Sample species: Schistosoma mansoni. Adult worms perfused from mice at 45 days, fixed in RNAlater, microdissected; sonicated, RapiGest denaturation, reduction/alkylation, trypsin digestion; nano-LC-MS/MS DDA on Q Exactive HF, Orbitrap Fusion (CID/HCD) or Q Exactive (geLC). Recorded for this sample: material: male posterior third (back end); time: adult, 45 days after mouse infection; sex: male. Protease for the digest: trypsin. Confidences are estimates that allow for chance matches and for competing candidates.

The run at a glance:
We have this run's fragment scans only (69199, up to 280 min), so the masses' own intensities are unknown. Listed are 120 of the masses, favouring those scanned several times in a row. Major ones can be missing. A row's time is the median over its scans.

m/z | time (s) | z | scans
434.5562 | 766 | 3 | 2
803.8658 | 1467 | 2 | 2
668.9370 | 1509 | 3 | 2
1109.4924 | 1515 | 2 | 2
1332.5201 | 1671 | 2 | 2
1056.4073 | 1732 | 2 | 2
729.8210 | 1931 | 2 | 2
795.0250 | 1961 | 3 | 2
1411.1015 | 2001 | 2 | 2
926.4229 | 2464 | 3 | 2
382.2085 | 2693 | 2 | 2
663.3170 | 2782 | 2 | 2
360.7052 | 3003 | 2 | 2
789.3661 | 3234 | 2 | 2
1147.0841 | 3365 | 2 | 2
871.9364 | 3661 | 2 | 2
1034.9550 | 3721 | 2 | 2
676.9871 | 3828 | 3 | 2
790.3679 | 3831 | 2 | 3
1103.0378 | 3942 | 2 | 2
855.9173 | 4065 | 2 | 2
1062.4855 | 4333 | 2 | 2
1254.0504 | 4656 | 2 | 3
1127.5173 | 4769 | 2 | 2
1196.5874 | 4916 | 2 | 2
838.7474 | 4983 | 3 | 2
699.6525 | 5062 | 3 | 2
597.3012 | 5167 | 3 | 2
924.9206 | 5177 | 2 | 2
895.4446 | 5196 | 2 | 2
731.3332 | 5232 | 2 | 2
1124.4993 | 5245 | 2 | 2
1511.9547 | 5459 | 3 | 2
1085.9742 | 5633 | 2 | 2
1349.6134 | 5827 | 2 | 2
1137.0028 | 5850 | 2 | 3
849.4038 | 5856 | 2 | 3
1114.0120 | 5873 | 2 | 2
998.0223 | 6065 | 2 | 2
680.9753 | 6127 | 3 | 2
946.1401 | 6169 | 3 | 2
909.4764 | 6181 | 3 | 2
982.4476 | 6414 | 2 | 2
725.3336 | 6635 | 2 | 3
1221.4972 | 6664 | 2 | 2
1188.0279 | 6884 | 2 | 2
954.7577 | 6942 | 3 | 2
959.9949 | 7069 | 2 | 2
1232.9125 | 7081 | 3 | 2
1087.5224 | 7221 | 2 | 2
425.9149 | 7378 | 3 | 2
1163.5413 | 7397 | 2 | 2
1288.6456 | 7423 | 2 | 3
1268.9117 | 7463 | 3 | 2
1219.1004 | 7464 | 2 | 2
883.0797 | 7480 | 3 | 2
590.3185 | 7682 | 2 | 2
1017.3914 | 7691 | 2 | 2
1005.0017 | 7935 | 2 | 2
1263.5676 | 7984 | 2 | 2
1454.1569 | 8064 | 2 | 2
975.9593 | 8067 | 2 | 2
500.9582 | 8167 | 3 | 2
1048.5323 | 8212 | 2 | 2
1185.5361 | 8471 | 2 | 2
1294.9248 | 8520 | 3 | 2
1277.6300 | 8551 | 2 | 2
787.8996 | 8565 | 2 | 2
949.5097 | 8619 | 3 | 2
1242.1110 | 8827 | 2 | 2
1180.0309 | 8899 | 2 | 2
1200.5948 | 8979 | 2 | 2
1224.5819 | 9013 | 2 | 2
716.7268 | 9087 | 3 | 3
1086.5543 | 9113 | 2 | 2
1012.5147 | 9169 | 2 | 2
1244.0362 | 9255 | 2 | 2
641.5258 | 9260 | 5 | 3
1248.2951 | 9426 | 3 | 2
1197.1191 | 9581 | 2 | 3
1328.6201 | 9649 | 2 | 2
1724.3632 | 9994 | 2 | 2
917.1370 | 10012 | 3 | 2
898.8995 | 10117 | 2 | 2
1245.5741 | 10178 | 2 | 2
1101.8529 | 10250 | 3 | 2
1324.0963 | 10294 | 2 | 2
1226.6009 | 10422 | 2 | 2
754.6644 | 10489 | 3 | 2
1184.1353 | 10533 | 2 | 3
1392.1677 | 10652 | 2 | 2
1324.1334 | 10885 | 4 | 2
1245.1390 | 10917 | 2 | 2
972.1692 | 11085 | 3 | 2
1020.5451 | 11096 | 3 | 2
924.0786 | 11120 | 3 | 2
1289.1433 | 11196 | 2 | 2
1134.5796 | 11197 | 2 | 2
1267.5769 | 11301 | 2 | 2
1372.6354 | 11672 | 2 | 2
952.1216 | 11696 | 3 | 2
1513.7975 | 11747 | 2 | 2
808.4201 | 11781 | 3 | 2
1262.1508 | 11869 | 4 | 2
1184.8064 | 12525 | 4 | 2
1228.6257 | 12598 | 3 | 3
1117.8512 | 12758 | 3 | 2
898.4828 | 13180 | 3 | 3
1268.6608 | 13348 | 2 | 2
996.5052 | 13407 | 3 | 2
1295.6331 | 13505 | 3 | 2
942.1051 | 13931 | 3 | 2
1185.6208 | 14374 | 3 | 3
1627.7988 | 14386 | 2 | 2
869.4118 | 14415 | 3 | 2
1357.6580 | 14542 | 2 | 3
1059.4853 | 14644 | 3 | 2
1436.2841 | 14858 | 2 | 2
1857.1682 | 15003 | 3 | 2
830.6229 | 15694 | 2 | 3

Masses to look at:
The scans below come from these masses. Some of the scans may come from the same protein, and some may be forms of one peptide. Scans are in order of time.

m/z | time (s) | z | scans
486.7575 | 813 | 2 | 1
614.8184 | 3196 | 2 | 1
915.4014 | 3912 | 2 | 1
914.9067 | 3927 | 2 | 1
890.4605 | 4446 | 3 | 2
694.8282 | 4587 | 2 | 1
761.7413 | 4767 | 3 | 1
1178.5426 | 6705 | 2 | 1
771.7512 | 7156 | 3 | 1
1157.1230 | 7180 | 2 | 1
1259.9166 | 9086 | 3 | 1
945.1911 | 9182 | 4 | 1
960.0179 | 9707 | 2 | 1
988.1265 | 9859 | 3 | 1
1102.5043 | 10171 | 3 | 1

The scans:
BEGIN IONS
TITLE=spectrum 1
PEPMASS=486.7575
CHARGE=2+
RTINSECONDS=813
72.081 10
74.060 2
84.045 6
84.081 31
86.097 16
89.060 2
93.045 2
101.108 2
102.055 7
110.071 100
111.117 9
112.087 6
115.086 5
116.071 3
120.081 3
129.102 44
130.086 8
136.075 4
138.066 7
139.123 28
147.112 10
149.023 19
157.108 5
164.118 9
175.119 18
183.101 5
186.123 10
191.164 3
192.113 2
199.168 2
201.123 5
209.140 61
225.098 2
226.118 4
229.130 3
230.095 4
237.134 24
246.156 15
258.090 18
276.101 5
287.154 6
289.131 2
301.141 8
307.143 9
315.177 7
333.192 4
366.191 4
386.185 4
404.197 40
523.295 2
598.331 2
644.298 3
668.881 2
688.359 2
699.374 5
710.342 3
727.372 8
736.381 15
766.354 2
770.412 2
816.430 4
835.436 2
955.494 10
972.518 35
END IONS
Labelled peaks: 147.112 y1, 307.143 y2, 404.197 y3, 736.381 y6, 237.134 b2, 129.102 y1-H2O, 130.086 y1-NH3, 289.131 y2-H2O, 386.185 y3-H2O, 366.191 b3-H2O, 209.140 a2, 186.123 GK internal, 230.095 PC(cam)-CO internal, 258.090 PC(cam) internal, 333.192 FGK internal, 72.081 imm(V), 84.081 imm(K-NH3), 101.108 imm(K), 110.071 imm(H), 120.081 imm(F)
Peptide call: HVFGKPC(cam)K
Confidence: secure

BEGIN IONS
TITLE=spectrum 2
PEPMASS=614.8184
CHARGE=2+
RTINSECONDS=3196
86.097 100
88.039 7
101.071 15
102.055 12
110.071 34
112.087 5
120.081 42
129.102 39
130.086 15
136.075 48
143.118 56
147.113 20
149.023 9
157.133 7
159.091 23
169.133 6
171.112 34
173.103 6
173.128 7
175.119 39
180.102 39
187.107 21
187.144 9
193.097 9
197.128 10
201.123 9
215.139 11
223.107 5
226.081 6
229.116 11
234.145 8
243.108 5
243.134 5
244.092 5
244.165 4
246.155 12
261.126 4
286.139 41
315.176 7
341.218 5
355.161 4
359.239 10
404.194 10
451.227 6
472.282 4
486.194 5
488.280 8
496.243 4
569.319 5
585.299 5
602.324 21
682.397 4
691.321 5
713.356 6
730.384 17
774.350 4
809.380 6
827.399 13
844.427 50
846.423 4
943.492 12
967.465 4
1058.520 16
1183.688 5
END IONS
Labelled peaks: 175.119 y1, 246.155 y2, 359.239 y3, 488.280 y4, 602.324 y5, 730.384 y6, 844.427 y7, 943.492 y8, 1058.520 y9, 171.112 b2, 286.139 b3, 585.299 y5-NH3, 713.356 y6-NH3, 827.399 y7-NH3, 143.118 a2, 201.123 LD-CO internal, 215.139 EI-CO internal, 226.081 NE-H2O internal, 229.116 LD internal, 243.108 NQ internal, 243.134 EI internal, 244.092 NE internal, 486.194 NQNE internal, 86.097 imm(L/I), 88.039 imm(D), 101.071 imm(Q), 102.055 imm(E), 112.087 imm(R-NH3)
Peptide call: GLDVNQNEIAR
Confidence: secure

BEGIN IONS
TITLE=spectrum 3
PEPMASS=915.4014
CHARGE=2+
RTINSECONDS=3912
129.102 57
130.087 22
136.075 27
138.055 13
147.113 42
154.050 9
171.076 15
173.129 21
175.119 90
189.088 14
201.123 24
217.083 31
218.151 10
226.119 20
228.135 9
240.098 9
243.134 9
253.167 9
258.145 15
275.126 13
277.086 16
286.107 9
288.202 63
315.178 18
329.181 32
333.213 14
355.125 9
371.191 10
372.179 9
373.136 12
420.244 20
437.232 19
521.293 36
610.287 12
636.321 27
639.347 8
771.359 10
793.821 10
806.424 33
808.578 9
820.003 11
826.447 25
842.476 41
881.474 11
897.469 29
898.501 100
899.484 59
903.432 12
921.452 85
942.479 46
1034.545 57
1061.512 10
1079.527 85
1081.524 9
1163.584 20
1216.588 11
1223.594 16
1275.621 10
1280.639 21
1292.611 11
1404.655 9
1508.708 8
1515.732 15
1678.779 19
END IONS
Labelled peaks: 147.113 y1, 333.213 y3, 420.244 y4, 521.293 y5, 636.321 y6, 806.424 y8, 921.452 y9, 1034.545 y10, 1163.584 y11, 1292.611 y12, 217.083 b2, 129.102 y1-H2O, 130.087 y1-NH3, 903.432 y9-H2O, 286.107 b3-H2O, 373.136 b4-H2O, 189.088 a2, 372.179 EEL internal
Peptide call: SESSM(ox)EELN(deam)GIDTSSVK
Confidence: secure

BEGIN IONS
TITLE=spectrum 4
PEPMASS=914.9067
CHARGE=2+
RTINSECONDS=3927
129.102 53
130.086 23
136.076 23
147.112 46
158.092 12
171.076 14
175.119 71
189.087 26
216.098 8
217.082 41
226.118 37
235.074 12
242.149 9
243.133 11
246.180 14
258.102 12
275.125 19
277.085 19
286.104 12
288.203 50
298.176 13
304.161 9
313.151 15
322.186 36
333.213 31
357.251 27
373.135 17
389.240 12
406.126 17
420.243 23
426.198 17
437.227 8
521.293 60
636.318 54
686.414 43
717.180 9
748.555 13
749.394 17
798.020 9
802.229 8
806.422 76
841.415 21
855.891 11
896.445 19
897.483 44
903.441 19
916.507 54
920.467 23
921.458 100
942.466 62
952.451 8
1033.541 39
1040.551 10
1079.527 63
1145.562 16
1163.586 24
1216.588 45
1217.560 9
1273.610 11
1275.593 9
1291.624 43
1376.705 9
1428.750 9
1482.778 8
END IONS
Relative to scan 3, the neutral mass is about 0.99 Da lighter. Recurring here: scan 3's b2, y1, y3, y4, y5, y6 and y8. Shifted by that mass: scan 3's y9 to 920.467, y10 to 1033.541, y12 to 1291.624.
Labelled peaks: 147.112 y1, 246.180 y2, 333.213 y3, 420.243 y4, 521.293 y5, 636.318 y6, 749.394 y7, 806.422 y8, 920.467 y9, 1033.541 y10, 1291.624 y12, 217.082 b2, 129.102 y1-H2O, 130.086 y1-NH3, 903.441 y9-NH3, 1145.562 y11-NH3, 1273.610 y12-H2O, 286.104 b3-H2O, 373.135 b4-H2O, 189.087 a2, 406.126 M(ox)EE internal
Peptide call: SESSM(ox)EELNGIDTSSVK
Confidence: secure

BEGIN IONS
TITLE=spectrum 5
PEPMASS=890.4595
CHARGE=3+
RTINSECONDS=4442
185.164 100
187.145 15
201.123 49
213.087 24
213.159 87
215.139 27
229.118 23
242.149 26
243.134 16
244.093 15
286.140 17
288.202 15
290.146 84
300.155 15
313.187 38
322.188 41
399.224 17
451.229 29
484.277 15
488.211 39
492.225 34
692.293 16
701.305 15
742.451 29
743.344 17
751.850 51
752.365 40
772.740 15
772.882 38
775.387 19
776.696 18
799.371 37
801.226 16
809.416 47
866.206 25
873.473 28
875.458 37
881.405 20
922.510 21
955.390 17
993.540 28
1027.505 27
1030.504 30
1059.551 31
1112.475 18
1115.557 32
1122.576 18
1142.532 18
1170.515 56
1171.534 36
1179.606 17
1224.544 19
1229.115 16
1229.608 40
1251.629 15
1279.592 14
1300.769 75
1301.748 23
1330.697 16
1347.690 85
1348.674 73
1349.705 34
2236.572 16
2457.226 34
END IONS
Labelled peaks: 290.146 y2, 809.416 y6, 922.510 y7, 993.540 y8, 1122.576 y9, 1347.690 y11, 2457.226 y21, 1229.115 y21²⁺, 213.159 b2, 185.164 a2, 286.140 VEG internal, 300.155 EGI internal, 399.224 IVEG internal, 1229.608 y21²⁺ 13C
Peptide call: VIVEGIC(cam)HQGTKPQEAIYIKDDR
Confidence: probable

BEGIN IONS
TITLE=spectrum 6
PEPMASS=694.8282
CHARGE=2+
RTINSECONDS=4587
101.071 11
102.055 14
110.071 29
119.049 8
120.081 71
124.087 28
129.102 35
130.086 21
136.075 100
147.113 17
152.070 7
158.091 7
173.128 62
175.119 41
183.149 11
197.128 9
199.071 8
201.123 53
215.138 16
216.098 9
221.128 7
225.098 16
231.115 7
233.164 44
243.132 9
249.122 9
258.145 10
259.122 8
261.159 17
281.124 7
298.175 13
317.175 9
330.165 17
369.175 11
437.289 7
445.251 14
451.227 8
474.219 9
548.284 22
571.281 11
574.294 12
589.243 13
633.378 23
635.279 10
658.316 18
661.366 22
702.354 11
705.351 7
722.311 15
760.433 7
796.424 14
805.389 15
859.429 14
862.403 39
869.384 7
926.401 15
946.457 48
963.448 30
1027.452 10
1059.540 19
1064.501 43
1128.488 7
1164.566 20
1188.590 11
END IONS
Labelled peaks: 175.119 y1, 635.279 y5, 722.311 y6, 869.384 y7, 926.401 y8, 1027.452 y9, 1128.488 y10, 261.159 b2, 158.091 y1-NH3, 571.281 y5-CH4SO, 658.316 y6-CH4SO, 862.403 y8-CH4SO, 963.448 y9-CH4SO, 1064.501 y10-CH4SO, 233.164 a2, 102.055 imm(E), 120.081 imm(F)
Peptide call: IFTTGFSPM(ox)SER
Confidence: secure

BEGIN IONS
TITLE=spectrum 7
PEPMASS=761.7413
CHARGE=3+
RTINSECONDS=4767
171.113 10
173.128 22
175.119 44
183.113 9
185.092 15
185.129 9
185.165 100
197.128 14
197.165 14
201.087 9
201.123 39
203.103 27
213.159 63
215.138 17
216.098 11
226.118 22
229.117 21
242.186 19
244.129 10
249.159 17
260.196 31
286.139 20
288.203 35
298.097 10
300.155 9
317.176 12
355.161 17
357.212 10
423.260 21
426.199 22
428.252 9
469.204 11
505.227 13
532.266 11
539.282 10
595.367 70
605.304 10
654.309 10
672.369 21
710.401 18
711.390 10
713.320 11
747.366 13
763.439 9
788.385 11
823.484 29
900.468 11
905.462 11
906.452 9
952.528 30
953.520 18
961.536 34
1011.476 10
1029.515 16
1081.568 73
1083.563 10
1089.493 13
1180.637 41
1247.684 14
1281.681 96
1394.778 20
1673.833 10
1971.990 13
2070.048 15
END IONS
Against scan 5, this peptide measures about 386.15 Da lighter. The peaks in common include that scan's b2. Shifted by that mass: that scan's y6 to 423.260 (y3 here), y11 to 961.536 (y8 here).
Labelled peaks: 260.196 y2, 423.260 y3, 961.536 y8, 1971.990 y17, 213.159 b2, 1083.563 y19-H2O²⁺, 185.165 a2, 286.139 VEG internal, 300.155 EGI internal, 355.161 PQE internal, 426.199 PQEA internal, 539.282 PQEAI internal
Peptide call: VIVEGIC(cam)HQGTKPQEAIYIK
Confidence: probable
Probable co-eluting peptide: KLTVEEIDAHLVR [z=2] - 175.119 y1, 242.186 b2, 595.367 y5, 1081.568 y9, 1180.637 y10, 1281.681 y11

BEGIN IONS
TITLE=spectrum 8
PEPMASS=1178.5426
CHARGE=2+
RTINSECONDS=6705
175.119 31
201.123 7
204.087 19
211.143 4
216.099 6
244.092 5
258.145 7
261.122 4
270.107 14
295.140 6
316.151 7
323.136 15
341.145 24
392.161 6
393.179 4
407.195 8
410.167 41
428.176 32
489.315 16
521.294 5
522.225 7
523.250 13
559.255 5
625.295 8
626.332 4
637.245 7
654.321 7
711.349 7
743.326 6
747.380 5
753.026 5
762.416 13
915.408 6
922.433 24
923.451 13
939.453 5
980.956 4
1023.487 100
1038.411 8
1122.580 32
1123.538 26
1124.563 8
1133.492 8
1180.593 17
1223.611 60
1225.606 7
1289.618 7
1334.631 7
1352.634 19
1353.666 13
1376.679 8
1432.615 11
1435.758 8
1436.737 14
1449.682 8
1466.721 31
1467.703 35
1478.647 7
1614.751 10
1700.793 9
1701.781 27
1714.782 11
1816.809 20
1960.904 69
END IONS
Labelled peaks: 175.119 y1, 489.315 y4, 762.416 y7, 922.433 y8, 1023.487 y9, 1122.580 y10, 1223.611 y11, 1352.634 y12, 1700.793 y15, 270.107 b3, 341.145 b4, 428.176 b5, 743.326 b8, 1133.492 b11, 1334.631 y12-H2O, 1449.682 y13-NH3, 323.136 b4-H2O, 410.167 b5-H2O, 523.250 b6-H2O, 201.123 SL internal, 216.099 NE-CO internal, 244.092 NE internal, 316.151 SLD internal
Peptide call: (pyro)-QASASLDSFNETVTC(cam)GSESVKR
Confidence: secure

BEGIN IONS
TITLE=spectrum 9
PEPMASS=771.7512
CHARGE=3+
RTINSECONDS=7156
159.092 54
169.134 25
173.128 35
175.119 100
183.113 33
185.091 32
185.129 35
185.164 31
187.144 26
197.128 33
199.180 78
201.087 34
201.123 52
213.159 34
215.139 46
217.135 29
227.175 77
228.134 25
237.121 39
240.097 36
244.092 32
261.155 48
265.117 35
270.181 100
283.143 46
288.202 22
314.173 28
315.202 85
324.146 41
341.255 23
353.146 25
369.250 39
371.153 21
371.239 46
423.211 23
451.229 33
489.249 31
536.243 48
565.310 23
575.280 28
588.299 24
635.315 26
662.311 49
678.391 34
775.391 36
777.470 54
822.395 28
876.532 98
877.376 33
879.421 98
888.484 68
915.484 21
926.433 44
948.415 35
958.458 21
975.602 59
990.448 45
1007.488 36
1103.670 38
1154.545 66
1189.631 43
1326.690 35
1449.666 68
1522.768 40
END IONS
Labelled peaks: 261.155 y2, 575.280 y6, 662.311 y7, 775.391 y8, 888.484 y9, 1522.768 y15, 270.181 b3, 369.250 b4, 1189.631 b11, 1326.690 b12, 341.255 a4, 159.092 imm(W)
Peptide call: VGLVVWHPTAEHVLLSAGADNK
Confidence: probable

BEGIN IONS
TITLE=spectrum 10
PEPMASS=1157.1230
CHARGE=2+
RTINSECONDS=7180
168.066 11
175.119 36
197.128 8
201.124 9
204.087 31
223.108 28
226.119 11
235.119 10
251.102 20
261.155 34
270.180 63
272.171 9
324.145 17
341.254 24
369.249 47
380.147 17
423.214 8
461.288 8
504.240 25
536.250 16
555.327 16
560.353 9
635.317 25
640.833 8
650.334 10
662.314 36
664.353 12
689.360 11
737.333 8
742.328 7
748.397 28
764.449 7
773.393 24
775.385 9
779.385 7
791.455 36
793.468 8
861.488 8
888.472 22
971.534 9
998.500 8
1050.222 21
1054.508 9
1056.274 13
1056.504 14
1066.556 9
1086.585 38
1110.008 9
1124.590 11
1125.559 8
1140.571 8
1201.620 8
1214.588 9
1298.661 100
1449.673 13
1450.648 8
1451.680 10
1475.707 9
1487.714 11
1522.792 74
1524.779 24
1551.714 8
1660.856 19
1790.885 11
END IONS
The same neutral mass as scan 9, at another charge and at about the same time. Shared peaks include scan 9's b3, b4, y2, y7, y8, y9 and y15.
Labelled peaks: 261.155 y2, 504.240 y5, 662.314 y7, 775.385 y8, 888.472 y9, 1124.590 y11, 1522.792 y15, 270.180 b3, 369.249 b4, 791.455 b7, 971.534 b9-H2O, 341.254 a4, 423.214 VWH internal, 635.317 PTAEHV internal
Peptide call: VGLVVWHPTAEHVLLSAGADNK
Confidence: probable

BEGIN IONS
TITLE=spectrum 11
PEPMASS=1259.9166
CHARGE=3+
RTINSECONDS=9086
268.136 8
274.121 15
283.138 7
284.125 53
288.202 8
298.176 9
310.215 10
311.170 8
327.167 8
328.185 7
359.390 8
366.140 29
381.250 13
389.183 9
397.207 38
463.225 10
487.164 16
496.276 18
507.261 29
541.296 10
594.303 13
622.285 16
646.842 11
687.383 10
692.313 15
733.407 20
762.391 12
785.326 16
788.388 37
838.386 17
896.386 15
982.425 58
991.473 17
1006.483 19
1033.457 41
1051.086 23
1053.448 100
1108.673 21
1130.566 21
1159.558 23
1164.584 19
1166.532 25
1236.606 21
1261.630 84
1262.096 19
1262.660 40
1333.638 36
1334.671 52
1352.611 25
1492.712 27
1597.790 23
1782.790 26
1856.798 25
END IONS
Labelled peaks: 507.261 y4, 622.285 y5, 982.425 y9, 1053.448 y10, 1166.532 y11, 284.125 b3, 397.207 b4, 496.276 b5, 1006.483 b11, 328.185 VLD internal, 381.250 APLV internal
Peptide call: DAPLVAGHTGSVLDIQWC(cam)PHNDDLIASGSEDC(cam)TVK
Confidence: probable

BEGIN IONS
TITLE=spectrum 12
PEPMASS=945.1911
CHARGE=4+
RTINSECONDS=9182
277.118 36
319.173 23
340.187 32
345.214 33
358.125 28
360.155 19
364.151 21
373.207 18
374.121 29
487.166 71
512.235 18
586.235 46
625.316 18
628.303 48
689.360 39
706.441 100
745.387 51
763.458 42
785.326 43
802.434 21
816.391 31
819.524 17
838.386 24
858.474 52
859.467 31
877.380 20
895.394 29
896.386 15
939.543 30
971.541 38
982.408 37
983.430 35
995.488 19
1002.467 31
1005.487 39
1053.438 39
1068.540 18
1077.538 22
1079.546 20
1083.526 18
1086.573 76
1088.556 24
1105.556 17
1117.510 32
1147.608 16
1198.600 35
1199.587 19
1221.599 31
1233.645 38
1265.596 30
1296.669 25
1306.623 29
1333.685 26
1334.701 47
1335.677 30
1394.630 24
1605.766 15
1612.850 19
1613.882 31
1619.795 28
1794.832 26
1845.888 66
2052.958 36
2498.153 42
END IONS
Labelled peaks: 895.394 y8, 982.408 y9, 1053.438 y10, 1394.630 y13, 1221.599 y34³⁺, 1105.556 b12, 1333.685 b14, 1306.623 b24²⁺, 877.380 y8-H2O
Peptide call: DAPLVAGHTGSVLDIQWC(cam)PHNDDLIASGSEDC(cam)TVK
Confidence: uncertain

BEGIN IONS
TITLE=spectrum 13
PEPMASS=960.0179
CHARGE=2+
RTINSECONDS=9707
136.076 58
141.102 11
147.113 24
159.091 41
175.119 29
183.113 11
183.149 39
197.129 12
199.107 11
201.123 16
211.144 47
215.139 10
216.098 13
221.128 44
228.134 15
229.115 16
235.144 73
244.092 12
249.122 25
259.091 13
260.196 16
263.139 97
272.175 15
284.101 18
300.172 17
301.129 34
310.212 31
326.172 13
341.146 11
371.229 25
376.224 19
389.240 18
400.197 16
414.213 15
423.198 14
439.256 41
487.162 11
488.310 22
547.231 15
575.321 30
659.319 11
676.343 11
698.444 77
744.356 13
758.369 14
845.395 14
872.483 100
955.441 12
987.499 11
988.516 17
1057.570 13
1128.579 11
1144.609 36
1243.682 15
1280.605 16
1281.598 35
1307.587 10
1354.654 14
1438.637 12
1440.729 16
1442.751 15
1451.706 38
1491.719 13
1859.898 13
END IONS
Labelled peaks: 147.113 y1, 260.196 y2, 389.240 y3, 488.310 y4, 698.444 y6, 1057.570 y9, 1144.609 y10, 1243.682 y11, 263.139 b2, 376.224 b3, 676.343 b5, 371.229 y3-H2O, 659.319 b5-NH3, 235.144 a2, 310.212 PLV internal, 400.197 WNV internal, 414.213 IWN internal, 439.256 EPLV internal, 136.076 imm(Y), 159.091 imm(W)
Peptide call: VYIWNVSTEEPLVEIK
Confidence: probable

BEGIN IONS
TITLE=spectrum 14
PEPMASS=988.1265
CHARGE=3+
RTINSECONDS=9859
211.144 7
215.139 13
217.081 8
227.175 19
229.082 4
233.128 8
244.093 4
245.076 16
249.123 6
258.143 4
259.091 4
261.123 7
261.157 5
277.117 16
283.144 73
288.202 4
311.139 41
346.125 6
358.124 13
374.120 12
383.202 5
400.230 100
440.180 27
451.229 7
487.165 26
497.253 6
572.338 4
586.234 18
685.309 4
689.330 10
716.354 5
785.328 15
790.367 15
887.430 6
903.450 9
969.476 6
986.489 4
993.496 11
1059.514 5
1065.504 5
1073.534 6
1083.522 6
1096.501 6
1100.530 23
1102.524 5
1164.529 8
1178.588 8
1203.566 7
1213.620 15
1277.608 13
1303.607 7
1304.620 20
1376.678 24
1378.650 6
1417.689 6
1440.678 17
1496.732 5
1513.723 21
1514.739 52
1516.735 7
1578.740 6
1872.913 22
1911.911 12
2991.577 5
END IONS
Labelled peaks: 400.230 y3, 790.367 y7, 903.450 y8, 1164.529 y10, 1277.608 y11, 1440.678 y12, 311.139 b2, 440.180 b3, 383.202 y3-NH3, 986.489 y9-CH4SO, 1100.530 y10-CH4SO, 1213.620 y11-CH4SO, 1376.678 y12-CH4SO, 1872.913 y16-CH4SO, 283.144 a2, 346.125 TDE internal, 497.253 PYVH internal
Peptide call: YFEITDEQPYVHYINM(ox)LTSSDPQR
Confidence: probable

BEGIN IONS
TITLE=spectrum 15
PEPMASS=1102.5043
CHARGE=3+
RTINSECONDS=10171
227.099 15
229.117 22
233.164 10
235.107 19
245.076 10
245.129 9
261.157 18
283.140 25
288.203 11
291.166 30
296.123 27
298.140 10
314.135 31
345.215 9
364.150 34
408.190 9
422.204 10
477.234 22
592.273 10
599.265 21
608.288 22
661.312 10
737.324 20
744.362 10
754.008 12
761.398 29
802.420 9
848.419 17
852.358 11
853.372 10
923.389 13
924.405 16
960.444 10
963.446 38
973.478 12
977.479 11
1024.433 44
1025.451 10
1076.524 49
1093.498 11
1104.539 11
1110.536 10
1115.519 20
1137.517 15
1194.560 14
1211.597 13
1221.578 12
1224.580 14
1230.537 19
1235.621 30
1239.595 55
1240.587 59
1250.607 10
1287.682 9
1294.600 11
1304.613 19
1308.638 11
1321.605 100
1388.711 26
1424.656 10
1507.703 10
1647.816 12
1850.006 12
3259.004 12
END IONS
Labelled peaks: 291.166 y3, 422.204 y4, 608.288 y5, 737.324 y6, 852.358 y7, 923.389 y8, 1024.433 y9, 1137.517 y10, 1224.580 y11, 1321.605 y12, 661.312 y12²⁺, 848.419 b7, 963.446 b8, 1076.524 b9, 1239.595 b10, 1025.451 y19-NH3²⁺, 1221.578 b10-H2O, 1647.816 b14-H2O, 1211.597 a10, 296.123 PDT-H2O internal, 314.135 PDT internal, 477.234 SELF internal, 599.265 PDTIGD internal
Peptide call: KSELFQDDLYPDTIGDM(ox)PSLTADEWMSGK
Confidence: secure

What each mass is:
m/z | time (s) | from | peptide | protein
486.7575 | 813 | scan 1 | HVFGKPC(cam)K | Coronin (A0A3Q0KCF9)
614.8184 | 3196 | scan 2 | GLDVNQNEIAR | Coronin (A0A3Q0KCF9)
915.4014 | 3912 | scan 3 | SESSM(ox)EELN(deam)GIDTSSVK | Mucin-5AC-like (G4VSD6)
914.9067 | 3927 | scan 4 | SESSM(ox)EELNGIDTSSVK | Mucin-5AC-like (G4VSD6)
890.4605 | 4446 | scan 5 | VIVEGIC(cam)HQGTKPQEAIYIKDDR | Coronin (A0A3Q0KCF9)
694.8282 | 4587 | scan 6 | IFTTGFSPM(ox)SER | Coronin (A0A3Q0KCF9)
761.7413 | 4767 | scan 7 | VIVEGIC(cam)HQGTKPQEAIYIK | Coronin (A0A3Q0KCF9)
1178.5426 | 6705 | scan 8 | (pyro)-QASASLDSFNETVTC(cam)GSESVKR | Mucin-5AC-like (G4VSD6)
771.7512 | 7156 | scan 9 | VGLVVWHPTAEHVLLSAGADNK | Coronin (A0A3Q0KCF9)
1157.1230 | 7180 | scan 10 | VGLVVWHPTAEHVLLSAGADNK | Coronin (A0A3Q0KCF9)
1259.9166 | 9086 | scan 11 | DAPLVAGHTGSVLDIQWC(cam)PHNDDLIASGSEDC(cam)TVK | Coronin (A0A3Q0KCF9)
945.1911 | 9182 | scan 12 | DAPLVAGHTGSVLDIQWC(cam)PHNDDLIASGSEDC(cam)TVK (uncertain) | Coronin (A0A3Q0KCF9), if the peptide is right
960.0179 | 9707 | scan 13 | VYIWNVSTEEPLVEIK | Coronin (A0A3Q0KCF9)
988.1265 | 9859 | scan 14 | YFEITDEQPYVHYINM(ox)LTSSDPQR | Coronin (A0A3Q0KCF9)
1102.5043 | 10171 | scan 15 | KSELFQDDLYPDTIGDM(ox)PSLTADEWMSGK | Coronin (A0A3Q0KCF9)

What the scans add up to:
- Scans 1, 2, 5, 6, 7, 9, 10, 11, 13, 14 and 15: 10 peptides of Coronin (A0A3Q0KCF9). These scans cover residues 8-15, 68-102, 131-168, 204-238, 287-310, 319-329 and 349-377 of its 534 residues. Scan 12 may belong here too.
- Scans 3, 4 and 8: 2 peptides of Mucin-5AC-like (G4VSD6). These scans cover residues 62-78 and 188-209 of its 282 residues.